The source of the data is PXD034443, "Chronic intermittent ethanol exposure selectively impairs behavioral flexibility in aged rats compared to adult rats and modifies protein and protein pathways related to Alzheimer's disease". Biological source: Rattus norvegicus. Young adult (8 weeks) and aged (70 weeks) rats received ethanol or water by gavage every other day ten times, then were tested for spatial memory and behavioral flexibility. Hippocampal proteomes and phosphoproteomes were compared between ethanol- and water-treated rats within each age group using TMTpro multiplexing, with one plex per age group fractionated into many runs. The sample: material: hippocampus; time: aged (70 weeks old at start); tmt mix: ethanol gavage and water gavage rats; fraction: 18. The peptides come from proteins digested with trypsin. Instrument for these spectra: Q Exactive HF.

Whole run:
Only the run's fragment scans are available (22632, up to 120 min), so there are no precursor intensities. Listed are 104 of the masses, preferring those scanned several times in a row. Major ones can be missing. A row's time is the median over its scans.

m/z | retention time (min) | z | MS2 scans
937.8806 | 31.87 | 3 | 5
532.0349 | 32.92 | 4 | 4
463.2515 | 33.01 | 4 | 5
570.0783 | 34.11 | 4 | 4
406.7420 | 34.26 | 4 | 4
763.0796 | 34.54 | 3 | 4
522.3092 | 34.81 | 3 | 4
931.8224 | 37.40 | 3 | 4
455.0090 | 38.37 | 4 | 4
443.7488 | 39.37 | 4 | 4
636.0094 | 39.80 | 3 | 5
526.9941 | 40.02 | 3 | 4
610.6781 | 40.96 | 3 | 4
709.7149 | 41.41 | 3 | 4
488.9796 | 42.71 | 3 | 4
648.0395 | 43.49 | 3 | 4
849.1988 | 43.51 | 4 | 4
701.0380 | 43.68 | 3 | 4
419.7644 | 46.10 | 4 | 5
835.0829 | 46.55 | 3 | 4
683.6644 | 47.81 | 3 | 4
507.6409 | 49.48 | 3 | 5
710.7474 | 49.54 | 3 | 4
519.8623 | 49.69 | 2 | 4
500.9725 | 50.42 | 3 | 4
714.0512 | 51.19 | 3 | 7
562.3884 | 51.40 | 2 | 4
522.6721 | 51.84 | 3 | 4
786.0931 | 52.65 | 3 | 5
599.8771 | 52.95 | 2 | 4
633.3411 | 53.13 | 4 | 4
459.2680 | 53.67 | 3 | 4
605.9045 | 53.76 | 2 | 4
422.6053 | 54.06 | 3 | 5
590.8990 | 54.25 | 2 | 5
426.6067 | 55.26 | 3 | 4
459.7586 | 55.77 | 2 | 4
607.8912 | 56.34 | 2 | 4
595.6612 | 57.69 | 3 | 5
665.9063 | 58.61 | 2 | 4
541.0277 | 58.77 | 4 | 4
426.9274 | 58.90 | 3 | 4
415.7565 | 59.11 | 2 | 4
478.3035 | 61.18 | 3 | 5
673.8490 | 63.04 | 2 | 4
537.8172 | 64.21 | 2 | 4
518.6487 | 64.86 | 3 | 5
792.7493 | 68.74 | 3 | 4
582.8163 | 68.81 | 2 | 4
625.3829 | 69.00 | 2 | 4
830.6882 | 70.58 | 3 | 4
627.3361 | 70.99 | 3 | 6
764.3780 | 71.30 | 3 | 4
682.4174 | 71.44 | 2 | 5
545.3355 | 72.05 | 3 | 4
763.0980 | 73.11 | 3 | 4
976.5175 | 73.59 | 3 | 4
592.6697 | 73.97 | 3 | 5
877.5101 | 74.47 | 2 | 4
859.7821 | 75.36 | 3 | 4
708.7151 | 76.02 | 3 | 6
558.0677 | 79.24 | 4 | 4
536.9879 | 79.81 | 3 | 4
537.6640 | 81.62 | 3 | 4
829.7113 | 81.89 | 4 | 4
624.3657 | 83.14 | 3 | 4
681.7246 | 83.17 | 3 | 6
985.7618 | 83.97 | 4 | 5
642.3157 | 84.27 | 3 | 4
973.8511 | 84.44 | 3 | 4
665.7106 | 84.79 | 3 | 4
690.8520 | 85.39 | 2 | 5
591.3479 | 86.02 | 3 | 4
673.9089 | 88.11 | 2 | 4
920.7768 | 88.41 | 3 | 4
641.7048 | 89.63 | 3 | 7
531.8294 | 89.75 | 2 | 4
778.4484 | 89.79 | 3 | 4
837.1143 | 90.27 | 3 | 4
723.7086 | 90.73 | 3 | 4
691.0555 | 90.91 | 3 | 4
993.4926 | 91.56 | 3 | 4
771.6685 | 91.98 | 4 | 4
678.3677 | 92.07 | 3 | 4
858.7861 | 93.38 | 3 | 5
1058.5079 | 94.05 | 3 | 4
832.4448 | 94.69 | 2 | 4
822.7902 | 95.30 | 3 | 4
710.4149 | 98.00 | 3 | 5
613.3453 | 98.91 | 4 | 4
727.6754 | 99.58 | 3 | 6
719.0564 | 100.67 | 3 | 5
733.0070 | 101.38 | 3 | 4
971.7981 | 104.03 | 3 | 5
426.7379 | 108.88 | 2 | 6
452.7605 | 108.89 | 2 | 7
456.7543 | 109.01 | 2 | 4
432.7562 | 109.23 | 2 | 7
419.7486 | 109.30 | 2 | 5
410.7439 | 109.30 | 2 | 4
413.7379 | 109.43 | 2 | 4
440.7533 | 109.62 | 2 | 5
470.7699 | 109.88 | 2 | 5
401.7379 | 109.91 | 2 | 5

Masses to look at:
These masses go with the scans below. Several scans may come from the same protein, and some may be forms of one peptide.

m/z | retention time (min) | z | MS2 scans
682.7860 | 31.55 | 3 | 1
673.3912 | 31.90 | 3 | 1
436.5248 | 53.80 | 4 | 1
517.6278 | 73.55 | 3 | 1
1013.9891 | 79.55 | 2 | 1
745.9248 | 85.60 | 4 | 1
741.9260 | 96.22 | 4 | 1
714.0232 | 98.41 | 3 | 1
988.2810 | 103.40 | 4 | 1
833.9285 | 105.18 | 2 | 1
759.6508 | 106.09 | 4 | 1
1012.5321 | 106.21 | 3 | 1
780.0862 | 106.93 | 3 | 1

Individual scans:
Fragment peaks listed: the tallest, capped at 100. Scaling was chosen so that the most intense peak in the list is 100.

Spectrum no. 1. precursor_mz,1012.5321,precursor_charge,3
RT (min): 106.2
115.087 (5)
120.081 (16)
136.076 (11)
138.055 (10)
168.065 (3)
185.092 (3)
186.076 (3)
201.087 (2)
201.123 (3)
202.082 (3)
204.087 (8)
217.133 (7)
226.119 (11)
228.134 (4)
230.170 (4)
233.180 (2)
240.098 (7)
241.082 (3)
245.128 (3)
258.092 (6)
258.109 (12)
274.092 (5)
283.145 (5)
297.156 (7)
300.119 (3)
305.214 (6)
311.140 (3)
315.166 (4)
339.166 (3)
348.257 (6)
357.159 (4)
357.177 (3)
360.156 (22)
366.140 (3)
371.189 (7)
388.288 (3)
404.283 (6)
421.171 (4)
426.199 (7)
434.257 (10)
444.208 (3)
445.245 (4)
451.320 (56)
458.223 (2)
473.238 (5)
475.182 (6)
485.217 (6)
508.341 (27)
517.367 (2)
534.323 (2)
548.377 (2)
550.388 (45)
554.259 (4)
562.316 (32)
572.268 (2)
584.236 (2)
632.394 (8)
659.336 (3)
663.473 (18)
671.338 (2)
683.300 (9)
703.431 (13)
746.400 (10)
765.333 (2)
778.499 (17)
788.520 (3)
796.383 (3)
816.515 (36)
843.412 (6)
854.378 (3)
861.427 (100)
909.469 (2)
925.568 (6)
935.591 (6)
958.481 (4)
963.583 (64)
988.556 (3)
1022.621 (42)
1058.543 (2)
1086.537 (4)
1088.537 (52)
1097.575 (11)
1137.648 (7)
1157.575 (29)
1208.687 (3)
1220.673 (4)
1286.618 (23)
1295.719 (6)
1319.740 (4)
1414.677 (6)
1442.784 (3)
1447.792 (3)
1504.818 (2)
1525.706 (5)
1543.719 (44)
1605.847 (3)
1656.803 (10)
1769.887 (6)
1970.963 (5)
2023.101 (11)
Marked peaks:
  451.320 y1 +K[TMTpro]
  508.341 y2 +G
  659.336 y3 +C[Trioxidation]
  1088.537 y8
  404.283 b1 +[TMTpro]-V
  517.367 b2 +L
  632.394 b3 +D
  703.431 b4 +A
  816.515 b5 +L
  963.583 b6 +F
  1220.673 b8 +PC[Carbamidomethyl]
  1319.740 b9 +V
  1447.792 b10 +Q
  1504.818 b11 +G
  788.520 a5
  935.591 a6
  226.119 int PGA
  357.159 int PC[Carbamidomethyl]V
  485.217 int PC[Carbamidomethyl]VQ
  120.081 Imm-F
  305.214 intact tag
Putative peptide: [TMTpro]-VLDALFPC[Carbamidomethyl]VQGGTTAIPGAFGC[Trioxidation]GK[TMTpro] - 90%
From: V-type proton ATPase catalytic subunit A (Atp6v1a, A0A1W2Q641)

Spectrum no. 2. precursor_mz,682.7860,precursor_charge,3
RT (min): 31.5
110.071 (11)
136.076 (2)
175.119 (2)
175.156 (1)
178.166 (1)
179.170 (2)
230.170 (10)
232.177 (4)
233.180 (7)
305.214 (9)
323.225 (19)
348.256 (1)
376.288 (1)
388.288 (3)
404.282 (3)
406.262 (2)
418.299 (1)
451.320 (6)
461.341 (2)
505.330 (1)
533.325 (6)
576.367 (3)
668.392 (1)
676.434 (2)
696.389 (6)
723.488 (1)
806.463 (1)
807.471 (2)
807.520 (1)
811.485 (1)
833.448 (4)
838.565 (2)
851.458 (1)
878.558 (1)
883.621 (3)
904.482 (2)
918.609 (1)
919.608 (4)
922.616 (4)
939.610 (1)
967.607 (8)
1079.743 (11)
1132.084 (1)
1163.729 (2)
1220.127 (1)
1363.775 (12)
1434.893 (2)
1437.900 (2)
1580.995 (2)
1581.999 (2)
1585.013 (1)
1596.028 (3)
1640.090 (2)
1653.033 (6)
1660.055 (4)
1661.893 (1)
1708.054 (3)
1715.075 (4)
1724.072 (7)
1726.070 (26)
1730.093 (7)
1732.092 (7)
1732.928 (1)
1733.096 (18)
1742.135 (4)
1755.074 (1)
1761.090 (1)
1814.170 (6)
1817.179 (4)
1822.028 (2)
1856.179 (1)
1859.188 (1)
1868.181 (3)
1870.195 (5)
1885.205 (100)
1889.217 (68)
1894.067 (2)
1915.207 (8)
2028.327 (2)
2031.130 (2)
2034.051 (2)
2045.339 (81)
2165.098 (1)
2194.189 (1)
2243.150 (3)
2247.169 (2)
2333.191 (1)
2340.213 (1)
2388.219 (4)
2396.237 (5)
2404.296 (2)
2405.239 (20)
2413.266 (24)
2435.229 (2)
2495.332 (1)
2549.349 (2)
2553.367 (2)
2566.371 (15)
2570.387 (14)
Marked peaks:
  451.320 y1 +K[TMTpro]
  883.621 y2 +K[TMTpro]
  1079.743 y4 +PV
  406.262 b1 +[TMTpro]-T
  838.565 b2 +K[TMTpro]
  967.607 b3 +E
  1163.729 b5 +PV
  1596.028 b6 +K[TMTpro]
  939.610 a3
  305.214 intact tag
Putative peptide: [TMTpro]-TK[TMTpro]EPVK[TMTpro]K[TMTpro] - 90%
From: Heterogeneous nuclear ribonucleoprotein D0 (Hnrnpd, Q9JJ54)

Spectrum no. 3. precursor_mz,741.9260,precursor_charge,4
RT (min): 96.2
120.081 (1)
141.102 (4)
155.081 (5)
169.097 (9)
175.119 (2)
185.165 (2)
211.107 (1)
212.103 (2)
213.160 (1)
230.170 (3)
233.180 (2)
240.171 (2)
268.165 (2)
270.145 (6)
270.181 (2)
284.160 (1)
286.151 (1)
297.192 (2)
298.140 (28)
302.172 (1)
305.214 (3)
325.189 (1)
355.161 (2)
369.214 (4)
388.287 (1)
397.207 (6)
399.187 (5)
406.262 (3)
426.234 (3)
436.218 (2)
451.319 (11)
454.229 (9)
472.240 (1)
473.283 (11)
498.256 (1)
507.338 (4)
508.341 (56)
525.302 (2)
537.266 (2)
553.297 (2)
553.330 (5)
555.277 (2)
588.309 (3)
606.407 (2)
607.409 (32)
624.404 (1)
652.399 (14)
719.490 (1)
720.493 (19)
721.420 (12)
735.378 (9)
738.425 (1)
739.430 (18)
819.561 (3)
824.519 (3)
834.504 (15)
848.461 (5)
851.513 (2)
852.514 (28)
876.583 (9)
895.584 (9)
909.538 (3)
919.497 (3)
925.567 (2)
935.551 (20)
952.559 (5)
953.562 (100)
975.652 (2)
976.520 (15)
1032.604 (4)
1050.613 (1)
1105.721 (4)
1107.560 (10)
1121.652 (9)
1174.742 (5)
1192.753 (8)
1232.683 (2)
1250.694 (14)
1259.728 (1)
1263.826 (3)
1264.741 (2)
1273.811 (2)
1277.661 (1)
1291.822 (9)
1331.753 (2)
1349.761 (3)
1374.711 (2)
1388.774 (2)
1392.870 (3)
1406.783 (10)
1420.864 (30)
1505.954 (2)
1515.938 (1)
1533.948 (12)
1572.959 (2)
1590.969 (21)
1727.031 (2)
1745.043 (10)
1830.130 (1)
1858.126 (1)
Marked peaks:
  175.119 y1 +R
  473.283 y4 +GIQ
  588.309 y5 +D
  735.378 y6 +F
  848.461 y7 +I
  919.497 y8 +A
  976.520 y9 +G
  1107.560 y10 +M
  1277.661 y12 +GI
  1374.711 y13 +P
  406.262 b1 +[TMTpro]-T
  895.584 b3 +GK[TMTpro]
  1105.721 b5 +PL
  1192.753 b6 +S
  1291.822 b7 +V
  1420.864 b8 +E
  1533.948 b9 +L
  1590.969 b10 +G
  1745.043 b12 +PG
  1858.126 b13 +I
  1331.753 b21++
  286.151 y2-NH3
  1174.742 b6-H2O
  1273.811 b7-H2O
  1515.938 b9-H2O
  1572.959 b10-H2O
  1727.031 b12-H2O
  1050.613 b16-NH3++
  1263.826 a7
  1392.870 a8
  1505.954 a9
  1830.130 a13
  212.103 int GPG
  268.165 int LGP
  325.189 int LGPG
  397.207 int ELGP
  120.081 Imm-F
  305.214 intact tag
Putative peptide: [TMTpro]-TGK[TMTpro]PLSVELGPGIMGAIFDGIQR - 99%
From: V-type proton ATPase catalytic subunit A (Atp6v1a, A0A1W2Q641)

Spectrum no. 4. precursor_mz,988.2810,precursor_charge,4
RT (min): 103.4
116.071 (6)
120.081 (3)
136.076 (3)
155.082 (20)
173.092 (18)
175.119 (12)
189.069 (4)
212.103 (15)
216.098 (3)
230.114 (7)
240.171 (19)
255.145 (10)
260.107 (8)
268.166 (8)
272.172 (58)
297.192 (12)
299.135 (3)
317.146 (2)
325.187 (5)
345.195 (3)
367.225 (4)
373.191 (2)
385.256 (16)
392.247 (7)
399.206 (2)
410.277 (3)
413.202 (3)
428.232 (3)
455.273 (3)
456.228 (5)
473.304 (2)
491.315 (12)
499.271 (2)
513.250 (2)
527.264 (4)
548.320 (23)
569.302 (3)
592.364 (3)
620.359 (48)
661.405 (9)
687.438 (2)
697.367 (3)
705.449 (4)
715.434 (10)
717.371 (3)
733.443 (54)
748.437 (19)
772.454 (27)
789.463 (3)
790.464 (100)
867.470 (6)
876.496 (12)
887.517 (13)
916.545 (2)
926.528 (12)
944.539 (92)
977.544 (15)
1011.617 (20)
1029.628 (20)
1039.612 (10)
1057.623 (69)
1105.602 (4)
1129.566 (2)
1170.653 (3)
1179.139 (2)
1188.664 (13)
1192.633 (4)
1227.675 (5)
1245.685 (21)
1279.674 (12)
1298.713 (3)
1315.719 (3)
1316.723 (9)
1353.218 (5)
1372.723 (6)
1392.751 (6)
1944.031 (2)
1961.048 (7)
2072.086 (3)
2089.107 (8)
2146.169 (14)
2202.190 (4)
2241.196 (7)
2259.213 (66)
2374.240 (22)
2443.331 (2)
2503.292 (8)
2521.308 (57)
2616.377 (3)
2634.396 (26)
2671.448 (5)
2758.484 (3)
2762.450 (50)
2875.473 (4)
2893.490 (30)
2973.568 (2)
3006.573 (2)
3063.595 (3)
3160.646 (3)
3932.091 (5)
Marked peaks:
  175.119 y1 +R
  272.172 y2 +P
  385.256 y3 +I
  548.320 y4 +Y
  661.405 y5 +I
  748.437 y6 +S
  876.496 y7 +Q
  977.544 y8 +T
  1105.602 y9 +Q
  1192.633 y10 +S
  1279.674 y11 +S
  1392.751 y12 +I
  1961.048 y17
  2089.107 y18 +Q
  2202.190 y19 +I
  2259.213 y20 +G
  2374.240 y21 +D
  2521.308 y22 +F
  2634.396 y23 +I
  1353.218 y24++ +A
  2762.450 y25 +G
  2893.490 y26 +M
  3006.573 y27 +I
  3063.595 y28 +G
  3160.646 y29 +P
  392.247 b1 +[TMTpro]-S
  491.315 b2 +V
  620.359 b3 +E
  733.443 b4 +L
  790.464 b5 +G
  887.517 b6 +P
  944.539 b7 +G
  1057.623 b8 +I
  1188.664 b9 +M
  1245.685 b10 +G
  1316.723 b11 +A
  2146.169 b18
  2443.331 b21 +PLS
  2671.448 b23 +DI
  2758.484 b24 +S
  2973.568 b26 +SQ
  255.145 y2-NH3
  1944.031 y17-NH3
  2072.086 y18-NH3
  2241.196 y20-H2O
  2503.292 y22-H2O
  2616.377 y23-H2O
  1372.723 y25-H2O++
  2875.473 y26-H2O
  473.304 b2-H2O
  715.434 b4-H2O
  772.454 b5-H2O
  926.528 b7-H2O
  1039.612 b8-H2O
  1170.653 b9-H2O
  1227.675 b10-H2O
  1298.713 b11-H2O
  592.364 a3
  705.449 a4
  916.545 a7
  1029.628 a8
  155.082 int GP
  189.069 int MG
  212.103 int GPG
  216.098 int SQ
  230.114 int QT
  260.107 int MGA
  268.166 int LGP
  299.135 int SQT-H2O
  317.146 int SQT
  325.187 int LGPG
  373.191 int IMGA
  399.206 int PGIM
  413.202 int PLSD
  455.273 int GIQR
  456.228 int PGIMG
  527.264 int PGIMGA
  120.081 Imm-F
  136.076 Imm-Y
Putative peptide: [TMTpro]-SVELGPGIMGAIFDGIQRPLSDISSQTQSIYIPR - 99%
From: V-type proton ATPase catalytic subunit A (Atp6v1a, A0A1W2Q641)

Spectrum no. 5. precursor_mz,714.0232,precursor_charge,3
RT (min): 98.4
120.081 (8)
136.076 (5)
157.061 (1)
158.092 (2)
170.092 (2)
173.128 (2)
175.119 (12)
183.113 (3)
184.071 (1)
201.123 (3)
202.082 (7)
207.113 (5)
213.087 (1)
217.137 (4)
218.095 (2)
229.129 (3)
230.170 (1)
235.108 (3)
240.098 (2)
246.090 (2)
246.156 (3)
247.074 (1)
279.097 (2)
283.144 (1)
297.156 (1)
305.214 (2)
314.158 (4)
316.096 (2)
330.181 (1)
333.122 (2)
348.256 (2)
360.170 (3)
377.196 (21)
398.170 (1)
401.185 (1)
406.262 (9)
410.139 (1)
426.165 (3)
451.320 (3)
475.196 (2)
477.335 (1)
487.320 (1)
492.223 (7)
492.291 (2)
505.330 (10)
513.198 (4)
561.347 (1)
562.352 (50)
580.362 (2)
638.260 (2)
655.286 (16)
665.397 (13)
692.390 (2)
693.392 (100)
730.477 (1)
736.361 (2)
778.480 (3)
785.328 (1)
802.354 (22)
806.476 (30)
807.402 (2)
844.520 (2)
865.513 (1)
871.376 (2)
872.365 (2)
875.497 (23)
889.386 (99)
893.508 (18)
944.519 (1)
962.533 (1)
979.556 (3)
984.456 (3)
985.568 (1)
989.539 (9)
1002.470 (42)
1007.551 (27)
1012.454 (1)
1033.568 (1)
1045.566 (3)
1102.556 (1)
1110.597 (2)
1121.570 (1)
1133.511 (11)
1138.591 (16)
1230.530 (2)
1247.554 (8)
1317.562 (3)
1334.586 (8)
Marked peaks:
  175.119 y1 +R
  246.156 y2 +A
  377.196 y3 +M
  492.223 y4 +D
  655.286 y5 +Y
  802.354 y6 +F
  889.386 y7 +S
  1002.470 y8 +I
  1133.511 y9 +M
  1247.554 y10 +N
  1334.586 y11 +S
  406.262 b1 +[TMTpro]-T
  505.330 b2 +V
  562.352 b3 +G
  693.392 b4 +M
  806.476 b5 +L
  893.508 b6 +S
  1007.551 b7 +N
  1138.591 b8 +M
  158.092 y1-NH3
  229.129 y2-NH3
  360.170 y3-NH3
  475.196 y4-NH3
  638.260 y5-NH3
  785.328 y6-NH3
  871.376 y7-H2O
  872.365 y7-NH3
  984.456 y8-H2O
  1230.530 y10-NH3
  1317.562 y11-NH3
  487.320 b2-H2O
  875.497 b6-H2O
  989.539 b7-H2O
  1121.570 b8-NH3
  477.335 a2
  665.397 a4
  778.480 a5
  865.513 a6
  979.556 a7
  1110.597 a8
  173.128 int LS-CO
  183.113 int LS-H2O
  184.071 int SN-H2O
  201.123 int LS
  202.082 int SN
  207.113 int SF-CO
  218.095 int NM-CO
  235.108 int SF
  246.090 int NM
  247.074 int DM
  279.097 int YD
  333.122 int SNM
  398.170 int SFY
  410.139 int YDM
  426.165 int FYD
  513.198 int SFYD
  120.081 Imm-F
  136.076 Imm-Y
  305.214 intact tag
Putative peptide: [TMTpro]-TVGMLSNMISFYDMAR - 99%
From: V-type proton ATPase catalytic subunit A (Atp6v1a, A0A1W2Q641)

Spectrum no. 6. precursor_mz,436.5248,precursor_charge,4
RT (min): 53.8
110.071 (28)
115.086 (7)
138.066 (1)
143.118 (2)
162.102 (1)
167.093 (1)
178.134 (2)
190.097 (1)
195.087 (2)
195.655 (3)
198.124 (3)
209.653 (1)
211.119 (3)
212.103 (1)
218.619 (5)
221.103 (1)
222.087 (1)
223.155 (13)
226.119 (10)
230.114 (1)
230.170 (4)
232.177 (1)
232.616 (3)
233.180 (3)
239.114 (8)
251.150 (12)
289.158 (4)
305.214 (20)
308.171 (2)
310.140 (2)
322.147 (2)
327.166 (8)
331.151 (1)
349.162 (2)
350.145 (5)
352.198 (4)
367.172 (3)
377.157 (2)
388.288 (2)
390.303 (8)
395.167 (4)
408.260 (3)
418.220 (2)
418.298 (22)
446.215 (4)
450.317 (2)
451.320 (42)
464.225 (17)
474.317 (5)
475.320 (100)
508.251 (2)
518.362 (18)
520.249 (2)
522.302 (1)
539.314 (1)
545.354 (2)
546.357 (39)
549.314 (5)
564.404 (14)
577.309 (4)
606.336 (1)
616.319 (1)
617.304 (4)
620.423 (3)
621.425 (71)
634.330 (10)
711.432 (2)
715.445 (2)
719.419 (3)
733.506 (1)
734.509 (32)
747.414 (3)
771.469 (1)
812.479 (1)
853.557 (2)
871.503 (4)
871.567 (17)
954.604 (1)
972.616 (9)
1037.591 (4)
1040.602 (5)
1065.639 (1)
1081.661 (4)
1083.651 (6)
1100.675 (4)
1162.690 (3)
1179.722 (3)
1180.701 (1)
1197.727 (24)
Marked peaks:
  451.320 y1 +K[TMTpro]
  564.404 y2 +L
  621.425 y3 +G
  734.509 y4 +L
  871.567 y5 +H
  972.616 y6 +T
  1100.675 y7 +Q
  1197.727 y8 +P
  418.298 b1 +[TMTpro]-L
  475.320 b2 +G
  546.357 b3 +A
  771.469 b5 +PQ
  954.604 y6-H2O
  1083.651 y7-NH3
  1179.722 y8-H2O
  1180.701 y8-NH3
  390.303 a1
  518.362 a3
  198.124 int PQ-CO
  211.119 int TH-CO
  212.103 int QT-H2O
  221.103 int TH-H2O
  223.155 int HL-CO
  226.119 int PQ
  230.114 int QT
  239.114 int TH
  251.150 int HL
  308.171 int HLG
  327.166 int PQT
  349.162 int QTH-H2O
  352.198 int THL
  367.172 int QTH
  464.225 int PQTH
  577.309 int PQTHL
  634.330 int PQTHLG
  110.071 Imm-H
  305.214 intact tag
Putative peptide: [TMTpro]-LGAPQTHLGLK[TMTpro] - 99%
From: EF-hand domain-containing protein D2 (Efhd2, Q4FZY0)

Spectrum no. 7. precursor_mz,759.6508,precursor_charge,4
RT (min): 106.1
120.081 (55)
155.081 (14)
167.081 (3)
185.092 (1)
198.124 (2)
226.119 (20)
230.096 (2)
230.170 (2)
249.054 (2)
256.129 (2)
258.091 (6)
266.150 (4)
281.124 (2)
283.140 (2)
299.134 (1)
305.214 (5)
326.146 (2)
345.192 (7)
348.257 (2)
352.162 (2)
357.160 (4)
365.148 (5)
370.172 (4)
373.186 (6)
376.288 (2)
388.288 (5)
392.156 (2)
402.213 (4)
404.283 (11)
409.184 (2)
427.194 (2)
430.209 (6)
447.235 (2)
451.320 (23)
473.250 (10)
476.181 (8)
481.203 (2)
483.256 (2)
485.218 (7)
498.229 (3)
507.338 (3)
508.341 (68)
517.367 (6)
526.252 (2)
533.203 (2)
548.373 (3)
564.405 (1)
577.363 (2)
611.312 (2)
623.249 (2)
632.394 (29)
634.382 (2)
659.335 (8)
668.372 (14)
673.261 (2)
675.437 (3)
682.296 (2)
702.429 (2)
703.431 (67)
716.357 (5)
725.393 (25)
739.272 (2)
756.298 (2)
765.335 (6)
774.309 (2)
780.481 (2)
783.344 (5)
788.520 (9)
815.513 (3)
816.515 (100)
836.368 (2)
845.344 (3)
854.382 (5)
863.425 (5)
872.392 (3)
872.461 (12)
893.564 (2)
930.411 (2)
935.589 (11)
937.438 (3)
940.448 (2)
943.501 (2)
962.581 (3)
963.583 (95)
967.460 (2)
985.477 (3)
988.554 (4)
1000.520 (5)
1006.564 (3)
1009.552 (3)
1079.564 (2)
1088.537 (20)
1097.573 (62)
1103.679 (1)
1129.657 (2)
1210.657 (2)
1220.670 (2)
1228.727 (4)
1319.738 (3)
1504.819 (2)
The same neutral mass as scan 1, at another charge and at about the same time. Recurring here: scan 1's b6, b8, b9, b11, y1, y2, y3 and y8.
Marked peaks:
  451.320 y1 +K[TMTpro]
  508.341 y2 +G
  659.335 y3 +C[Trioxidation]
  716.357 y4 +G
  863.425 y5 +F
  1088.537 y8 +PGA
  404.283 b1 +[TMTpro]-V
  517.367 b2 +L
  632.394 b3 +D
  703.431 b4 +A
  816.515 b5 +L
  963.583 b6 +F
  1220.670 b8 +PC[Carbamidomethyl]
  1319.738 b9 +V
  1504.819 b11 +QG
  376.288 a1
  675.437 a4
  788.520 a5
  935.589 a6
  155.081 int PG
  226.119 int PGA
  230.096 int PC[Carbamidomethyl]-CO
  258.091 int PC[Carbamidomethyl]
  357.160 int PC[Carbamidomethyl]V
  373.186 int PGAF
  430.209 int PGAFG
  485.218 int PC[Carbamidomethyl]VQ
  120.081 Imm-F
  305.214 intact tag
Putative peptide: [TMTpro]-VLDALFPC[Carbamidomethyl]VQGGTTAIPGAFGC[Trioxidation]GK[TMTpro] - 90%
From: V-type proton ATPase catalytic subunit A (Atp6v1a, A0A1W2Q641)

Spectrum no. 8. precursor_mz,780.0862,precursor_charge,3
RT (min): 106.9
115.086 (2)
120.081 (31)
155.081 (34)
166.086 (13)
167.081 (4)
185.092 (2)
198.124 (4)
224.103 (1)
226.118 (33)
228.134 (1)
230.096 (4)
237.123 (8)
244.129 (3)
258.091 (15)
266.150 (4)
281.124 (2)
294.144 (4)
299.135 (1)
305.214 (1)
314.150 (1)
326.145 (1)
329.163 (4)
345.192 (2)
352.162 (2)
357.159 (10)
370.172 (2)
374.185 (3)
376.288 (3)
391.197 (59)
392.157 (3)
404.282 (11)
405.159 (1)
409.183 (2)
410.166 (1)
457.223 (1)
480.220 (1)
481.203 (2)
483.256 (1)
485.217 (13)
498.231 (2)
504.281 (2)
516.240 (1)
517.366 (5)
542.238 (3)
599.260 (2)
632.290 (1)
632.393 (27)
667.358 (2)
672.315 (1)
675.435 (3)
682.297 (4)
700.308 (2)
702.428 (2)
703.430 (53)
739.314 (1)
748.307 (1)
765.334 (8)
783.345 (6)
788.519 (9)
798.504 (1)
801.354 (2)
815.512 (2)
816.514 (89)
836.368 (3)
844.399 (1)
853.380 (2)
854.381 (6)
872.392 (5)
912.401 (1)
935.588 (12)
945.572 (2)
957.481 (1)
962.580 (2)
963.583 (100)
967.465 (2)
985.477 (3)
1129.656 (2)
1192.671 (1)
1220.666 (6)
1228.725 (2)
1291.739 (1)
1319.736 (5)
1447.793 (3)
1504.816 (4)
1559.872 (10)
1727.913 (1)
Relative to scan 7, this peptide measures about 697.34 Da lighter. Recurring here: scan 7's b2, b3, b4, b5, b6, b8, b9 and b11. Shifted by that mass: scan 7's y5 to 166.086 (y1 here), y8 to 391.197 (y4 here).
Marked peaks:
  166.086 y1 +F
  237.123 y2 +A
  294.144 y3 +G
  391.197 y4 +P
  504.281 y5 +I
  404.282 b1 +[TMTpro]-V
  517.366 b2 +L
  632.393 b3 +D
  703.430 b4 +A
  816.514 b5 +L
  963.583 b6 +F
  1220.666 b8 +PC[Carbamidomethyl]
  1319.736 b9 +V
  1447.793 b10 +Q
  1504.816 b11 +G
  798.504 b5-H2O
  945.572 b6-H2O
  376.288 a1
  675.435 a4
  788.519 a5
  935.588 a6
  1192.671 a8
  1291.739 a9
  155.081 int PG
  226.118 int PGA
  228.134 int VQ
  230.096 int PC[Carbamidomethyl]-CO
  258.091 int PC[Carbamidomethyl]
  357.159 int PC[Carbamidomethyl]V
  405.159 int FPC[Carbamidomethyl]
  485.217 int PC[Carbamidomethyl]VQ
  542.238 int PC[Carbamidomethyl]VQG
  599.260 int PC[Carbamidomethyl]VQGG
  120.081 Imm-F
  305.214 intact tag
Putative peptide: [TMTpro]-VLDALFPC[Carbamidomethyl]VQGGTTAIPGAF - 99%
From: V-type proton ATPase catalytic subunit A (Atp6v1a, A0A1W2Q641)

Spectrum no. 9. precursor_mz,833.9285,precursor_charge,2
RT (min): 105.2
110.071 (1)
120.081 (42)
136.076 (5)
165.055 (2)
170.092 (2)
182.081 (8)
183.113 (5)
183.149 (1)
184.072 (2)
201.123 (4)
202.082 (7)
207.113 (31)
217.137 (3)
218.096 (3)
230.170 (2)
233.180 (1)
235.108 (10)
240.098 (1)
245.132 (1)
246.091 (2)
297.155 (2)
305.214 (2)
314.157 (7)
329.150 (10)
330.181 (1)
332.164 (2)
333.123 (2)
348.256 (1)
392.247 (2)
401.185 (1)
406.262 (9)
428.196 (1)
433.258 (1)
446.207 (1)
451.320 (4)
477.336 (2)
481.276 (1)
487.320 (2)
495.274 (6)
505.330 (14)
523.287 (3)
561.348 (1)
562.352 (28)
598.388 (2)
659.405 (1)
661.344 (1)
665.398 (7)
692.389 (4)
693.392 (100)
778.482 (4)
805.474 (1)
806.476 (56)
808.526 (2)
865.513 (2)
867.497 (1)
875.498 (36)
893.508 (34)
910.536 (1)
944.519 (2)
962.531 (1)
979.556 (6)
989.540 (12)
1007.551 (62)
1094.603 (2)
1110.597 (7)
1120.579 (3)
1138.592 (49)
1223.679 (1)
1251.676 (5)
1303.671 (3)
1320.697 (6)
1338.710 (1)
Compared with scan 5, this peptide measures about 473.21 Da lighter. Shared peaks include scan 5's b1, b2, b3, b4, b5, b6, b7 and b8. Shifted by that mass: scan 5's y5 to 182.081 (y1 here), y6 to 329.150 (y2 here).
Marked peaks:
  182.081 y1 +Y
  329.150 y2 +F
  406.262 b1 +[TMTpro]-T
  505.330 b2 +V
  562.352 b3 +G
  693.392 b4 +M
  806.476 b5 +L
  893.508 b6 +S
  1007.551 b7 +N
  1138.592 b8 +M
  1251.676 b9 +I
  1338.710 b10 +S
  487.320 b2-H2O
  875.498 b6-H2O
  989.540 b7-H2O
  1120.579 b8-H2O
  1320.697 b10-H2O
  477.336 a2
  665.398 a4
  778.482 a5
  865.513 a6
  979.556 a7
  1110.597 a8
  1223.679 a9
  183.113 int LS-H2O
  184.072 int SN-H2O
  201.123 int LS
  202.082 int SN
  207.113 int SF-CO
  217.137 int ML-CO
  218.096 int NM-CO
  235.108 int SF
  245.132 int ML
  246.091 int NM
  332.164 int MLS
  333.123 int SNM
  446.207 int MLSN
  120.081 Imm-F
  136.076 Imm-Y
  305.214 intact tag
Putative peptide: [TMTpro]-TVGMLSNMISFY - 99%
From: V-type proton ATPase catalytic subunit A (Atp6v1a, A0A1W2Q641)

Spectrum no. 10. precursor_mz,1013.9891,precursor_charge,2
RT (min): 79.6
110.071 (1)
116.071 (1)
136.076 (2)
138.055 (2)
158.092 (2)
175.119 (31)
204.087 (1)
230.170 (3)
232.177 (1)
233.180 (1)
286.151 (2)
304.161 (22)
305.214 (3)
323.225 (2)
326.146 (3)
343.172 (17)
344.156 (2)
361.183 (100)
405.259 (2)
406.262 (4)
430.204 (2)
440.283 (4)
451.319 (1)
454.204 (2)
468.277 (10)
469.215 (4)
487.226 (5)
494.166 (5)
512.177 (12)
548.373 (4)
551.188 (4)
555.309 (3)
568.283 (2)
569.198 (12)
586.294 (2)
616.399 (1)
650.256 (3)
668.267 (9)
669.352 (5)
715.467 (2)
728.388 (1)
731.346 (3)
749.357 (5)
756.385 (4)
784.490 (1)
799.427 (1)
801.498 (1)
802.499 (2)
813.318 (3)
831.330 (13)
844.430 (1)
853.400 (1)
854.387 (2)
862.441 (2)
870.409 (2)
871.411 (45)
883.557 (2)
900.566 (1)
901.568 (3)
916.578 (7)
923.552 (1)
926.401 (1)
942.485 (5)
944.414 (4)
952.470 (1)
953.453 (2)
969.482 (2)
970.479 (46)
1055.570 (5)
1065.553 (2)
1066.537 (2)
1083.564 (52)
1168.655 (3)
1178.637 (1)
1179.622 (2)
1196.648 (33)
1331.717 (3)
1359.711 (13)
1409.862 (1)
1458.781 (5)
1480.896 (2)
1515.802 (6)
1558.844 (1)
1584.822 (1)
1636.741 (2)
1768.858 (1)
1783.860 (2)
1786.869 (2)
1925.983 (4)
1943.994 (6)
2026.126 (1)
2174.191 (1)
Marked peaks:
  175.119 y1 +R
  304.161 y2 +E
  361.183 y3 +G
  512.177 y4 +C[Trioxidation]
  569.198 y5 +G
  668.267 y6 +V
  831.330 y7 +Y
  944.414 y8 +I
  468.277 b1 +[TMTpro]-Y
  555.309 b2 +S
  669.352 b3 +N
  756.385 b4 +S
  871.411 b5 +D
  970.479 b6 +V
  1083.564 b7 +I
  1196.648 b8 +I
  1359.711 b9 +Y
  1458.781 b10 +V
  1515.802 b11 +G
  158.092 y1-NH3
  286.151 y2-H2O
  343.172 y3-H2O
  344.156 y3-NH3
  494.166 y4-H2O
  551.188 y5-H2O
  650.256 y6-H2O
  813.318 y7-H2O
  926.401 y8-H2O
  853.400 b5-H2O
  854.387 b5-NH3
  952.470 b6-H2O
  953.453 b6-NH3
  1065.553 b7-H2O
  1066.537 b7-NH3
  1178.637 b8-H2O
  1179.622 b8-NH3
  440.283 a1
  728.388 a4
  942.485 a6
  1055.570 a7
  1168.655 a8
  1331.717 a9
  136.076 Imm-Y
  305.214 intact tag
Putative peptide: [TMTpro]-YSNSDVIIYVGC[Trioxidation]GER - 90%
From: V-type proton ATPase catalytic subunit A (Atp6v1a, A0A1W2Q641)

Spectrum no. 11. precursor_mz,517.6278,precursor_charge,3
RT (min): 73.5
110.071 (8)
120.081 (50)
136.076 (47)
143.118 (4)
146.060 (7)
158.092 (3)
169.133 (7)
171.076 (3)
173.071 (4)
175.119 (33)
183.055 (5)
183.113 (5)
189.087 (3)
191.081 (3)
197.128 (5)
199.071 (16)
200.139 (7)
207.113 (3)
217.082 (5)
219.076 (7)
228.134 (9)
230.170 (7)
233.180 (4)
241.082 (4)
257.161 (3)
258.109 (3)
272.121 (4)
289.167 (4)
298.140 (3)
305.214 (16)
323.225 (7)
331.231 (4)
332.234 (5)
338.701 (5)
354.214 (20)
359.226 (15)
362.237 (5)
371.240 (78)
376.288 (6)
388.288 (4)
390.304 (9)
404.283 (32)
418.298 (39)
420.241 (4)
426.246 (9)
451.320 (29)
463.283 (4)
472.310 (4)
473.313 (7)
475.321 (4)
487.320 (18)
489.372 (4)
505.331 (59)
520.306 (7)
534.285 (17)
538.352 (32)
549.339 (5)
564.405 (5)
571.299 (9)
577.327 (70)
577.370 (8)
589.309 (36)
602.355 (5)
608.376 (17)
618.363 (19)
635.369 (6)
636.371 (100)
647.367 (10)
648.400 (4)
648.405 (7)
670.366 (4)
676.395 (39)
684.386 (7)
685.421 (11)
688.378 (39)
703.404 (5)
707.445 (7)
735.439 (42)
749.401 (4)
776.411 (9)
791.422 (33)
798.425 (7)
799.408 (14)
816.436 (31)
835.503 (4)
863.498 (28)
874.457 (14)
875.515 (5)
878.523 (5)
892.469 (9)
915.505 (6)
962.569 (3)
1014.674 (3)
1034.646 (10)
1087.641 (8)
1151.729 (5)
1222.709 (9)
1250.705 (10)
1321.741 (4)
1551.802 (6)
Marked peaks:
  175.119 y1 +R
  371.240 y3 +PV
  589.309 y4 +W[Dioxidation]
  688.378 y5 +V
  816.436 y6 +Q
  915.505 y7 +V
  418.298 b1 +[TMTpro]-L
  505.331 b2 +S
  636.371 b3 +M
  735.439 b4 +V
  863.498 b5 +Q
  962.569 b6 +V
  158.092 y1-NH3
  257.161 y2-NH3
  354.214 y3-NH3
  571.299 y4-H2O
  799.408 y6-NH3
  487.320 b2-H2O
  618.363 b3-H2O
  390.304 a1
  608.376 a3
  707.445 a4
  835.503 a5
  169.133 int PV-CO
  197.128 int PV
  200.139 int VQ-CO
  228.134 int VQ
  305.214 intact tag
Putative peptide: [TMTpro]-LSMVQVW[Dioxidation]PVR - 90%
From: V-type proton ATPase catalytic subunit A (Atp6v1a, A0A1W2Q641)

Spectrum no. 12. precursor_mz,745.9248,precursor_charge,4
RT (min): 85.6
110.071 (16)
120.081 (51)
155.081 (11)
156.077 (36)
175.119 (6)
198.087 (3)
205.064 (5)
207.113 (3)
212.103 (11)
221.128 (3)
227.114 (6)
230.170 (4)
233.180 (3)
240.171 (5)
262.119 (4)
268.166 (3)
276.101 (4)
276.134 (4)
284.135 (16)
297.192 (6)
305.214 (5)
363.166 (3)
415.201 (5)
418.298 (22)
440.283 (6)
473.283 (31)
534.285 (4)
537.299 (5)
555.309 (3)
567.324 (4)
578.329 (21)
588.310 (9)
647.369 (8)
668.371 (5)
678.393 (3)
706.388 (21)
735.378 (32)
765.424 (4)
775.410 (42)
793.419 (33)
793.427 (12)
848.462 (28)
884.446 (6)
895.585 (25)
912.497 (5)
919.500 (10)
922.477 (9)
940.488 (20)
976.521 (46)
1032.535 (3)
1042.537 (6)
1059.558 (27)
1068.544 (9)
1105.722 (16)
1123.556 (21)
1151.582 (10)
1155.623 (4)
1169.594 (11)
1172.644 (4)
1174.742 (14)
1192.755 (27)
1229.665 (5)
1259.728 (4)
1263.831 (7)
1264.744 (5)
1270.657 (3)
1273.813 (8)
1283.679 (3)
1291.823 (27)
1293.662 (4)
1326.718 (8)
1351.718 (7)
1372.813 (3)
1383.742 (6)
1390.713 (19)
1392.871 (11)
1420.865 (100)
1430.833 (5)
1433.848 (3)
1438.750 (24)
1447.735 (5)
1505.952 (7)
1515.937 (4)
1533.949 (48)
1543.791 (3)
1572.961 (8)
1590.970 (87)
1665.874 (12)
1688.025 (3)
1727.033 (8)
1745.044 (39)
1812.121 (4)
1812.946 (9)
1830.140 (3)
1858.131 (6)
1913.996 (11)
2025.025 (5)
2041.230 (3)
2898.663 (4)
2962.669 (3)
Relative to scan 3, this peptide measures about 16.00 Da heavier. Shared peaks include scan 3's b13, y1, y4, y5, y6, y7, y8 and y9. Shifted by that mass: scan 3's y10 to 1123.556, y12 to 1293.662, y13 to 1390.713.
Marked peaks:
  175.119 y1 +R
  473.283 y4 +GIQ
  588.310 y5 +D
  735.378 y6 +F
  848.462 y7 +I
  919.500 y8 +A
  976.521 y9 +G
  1123.556 y10 +M[Oxidation]
  1293.662 y12 +GI
  1390.713 y13 +P
  1447.735 y14 +G
  895.585 b3 +[TMTpro]-TGK[TMTpro]
  1105.722 b5 +PL
  1192.755 b6 +S
  1291.823 b7 +V
  1420.865 b8 +E
  1533.949 b9 +L
  1590.970 b10 +G
  1688.025 b11 +P
  1745.044 b12 +G
  1858.131 b13 +I
  1059.558 y10-CH4SO
  1172.644 y11-CH4SO
  1229.665 y12-CH4SO
  1326.718 y13-CH4SO
  1383.742 y14-CH4SO
  1543.791 y15-NH3
  1174.742 b6-H2O
  1273.813 b7-H2O
  1515.937 b9-H2O
  1572.961 b10-H2O
  1727.033 b12-H2O
  1263.831 a7
  1392.871 a8
  1505.952 a9
  1830.140 a13
  155.081 int GP
  205.064 int M[Oxidation]G
  212.103 int GPG
  268.166 int LGP
  276.101 int M[Oxidation]GA
  415.201 int PGIM[Oxidation]
  120.081 Imm-F
  305.214 intact tag
Putative peptide: [TMTpro]-TGK[TMTpro]PLSVELGPGIM[Oxidation]GAIFDGIQR - 99%
From: V-type proton ATPase catalytic subunit A (Atp6v1a, A0A1W2Q641)

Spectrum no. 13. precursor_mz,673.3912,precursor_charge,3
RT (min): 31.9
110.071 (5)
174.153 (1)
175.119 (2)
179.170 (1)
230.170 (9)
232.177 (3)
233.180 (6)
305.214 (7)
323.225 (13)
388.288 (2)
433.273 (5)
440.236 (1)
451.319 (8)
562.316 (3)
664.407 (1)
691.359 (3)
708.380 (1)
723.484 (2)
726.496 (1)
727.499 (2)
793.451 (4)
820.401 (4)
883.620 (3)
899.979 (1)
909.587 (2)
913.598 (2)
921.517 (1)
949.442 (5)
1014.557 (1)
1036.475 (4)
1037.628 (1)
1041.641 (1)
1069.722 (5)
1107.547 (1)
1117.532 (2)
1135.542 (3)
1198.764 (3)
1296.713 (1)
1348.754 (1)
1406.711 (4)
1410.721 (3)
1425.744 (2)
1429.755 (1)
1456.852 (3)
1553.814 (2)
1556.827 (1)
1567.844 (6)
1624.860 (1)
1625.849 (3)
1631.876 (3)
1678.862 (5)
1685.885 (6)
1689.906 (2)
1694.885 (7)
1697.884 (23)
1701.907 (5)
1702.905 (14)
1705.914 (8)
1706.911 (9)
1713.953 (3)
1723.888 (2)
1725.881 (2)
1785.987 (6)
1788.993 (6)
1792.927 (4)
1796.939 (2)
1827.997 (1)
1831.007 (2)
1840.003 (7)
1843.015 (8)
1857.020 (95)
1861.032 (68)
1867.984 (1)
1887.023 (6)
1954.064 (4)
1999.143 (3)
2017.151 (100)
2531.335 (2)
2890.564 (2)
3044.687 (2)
Marked peaks:
  451.319 y1 +K[TMTpro]
  883.620 y2 +K[TMTpro]
  1069.722 y4 +SV
  1198.764 y5 +E
  664.407 y6++ +E
  1456.852 y7 +E
  793.451 y8++ +E
  433.273 b1 +[TMTpro]-Q
  562.316 b2 +E
  691.359 b3 +E
  820.401 b4 +E
  949.442 b5 +E
  1036.475 b6 +S
  1135.542 b7 +V
  1567.844 b8 +K[TMTpro]
  1117.532 b7-H2O
  1107.547 a7
  305.214 intact tag
Putative peptide: [TMTpro]-QEEEESVK[TMTpro]K[TMTpro] - 90%
From: YTH domain-containing family protein (Ythdf2, B2GUU1)

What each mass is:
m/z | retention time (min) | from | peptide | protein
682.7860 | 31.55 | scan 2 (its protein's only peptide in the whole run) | [TMTpro]-TK[TMTpro]EPVK[TMTpro]K[TMTpro] | Hnrnpd (rests on one peptide)
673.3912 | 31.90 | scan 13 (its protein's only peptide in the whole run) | [TMTpro]-QEEEESVK[TMTpro]K[TMTpro] | Ythdf2 (rests on one peptide)
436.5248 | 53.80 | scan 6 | [TMTpro]-LGAPQTHLGLK[TMTpro] | Efhd2
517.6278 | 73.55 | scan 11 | [TMTpro]-LSMVQVW[Dioxidation]PVR | Atp6v1a
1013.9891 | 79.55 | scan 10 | [TMTpro]-YSNSDVIIYVGC[Trioxidation]GER | Atp6v1a
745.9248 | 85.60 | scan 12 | [TMTpro]-TGK[TMTpro]PLSVELGPGIM[Oxidation]GAIFDGIQR | Atp6v1a
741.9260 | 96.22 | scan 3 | [TMTpro]-TGK[TMTpro]PLSVELGPGIMGAIFDGIQR | Atp6v1a
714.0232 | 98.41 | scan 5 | [TMTpro]-TVGMLSNMISFYDMAR | Atp6v1a
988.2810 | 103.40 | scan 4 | [TMTpro]-SVELGPGIMGAIFDGIQRPLSDISSQTQSIYIPR | Atp6v1a
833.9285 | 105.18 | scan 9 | [TMTpro]-TVGMLSNMISFY | Atp6v1a
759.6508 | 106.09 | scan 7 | [TMTpro]-VLDALFPC[Carbamidomethyl]VQGGTTAIPGAFGC[Trioxidation]GK[TMTpro] | Atp6v1a
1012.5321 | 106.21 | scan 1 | [TMTpro]-VLDALFPC[Carbamidomethyl]VQGGTTAIPGAFGC[Trioxidation]GK[TMTpro] | Atp6v1a
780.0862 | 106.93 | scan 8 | [TMTpro]-VLDALFPC[Carbamidomethyl]VQGGTTAIPGAF | Atp6v1a

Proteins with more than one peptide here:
- Scans 1, 3, 4, 5, 7, 8, 9, 10, 11 and 12: 8 peptides of V-type proton ATPase catalytic subunit A (Atp6v1a, A0A1W2Q641). These scans cover residues 128-166, 249-258, 279-302, 312-326 and 583-598 of its 663 residues.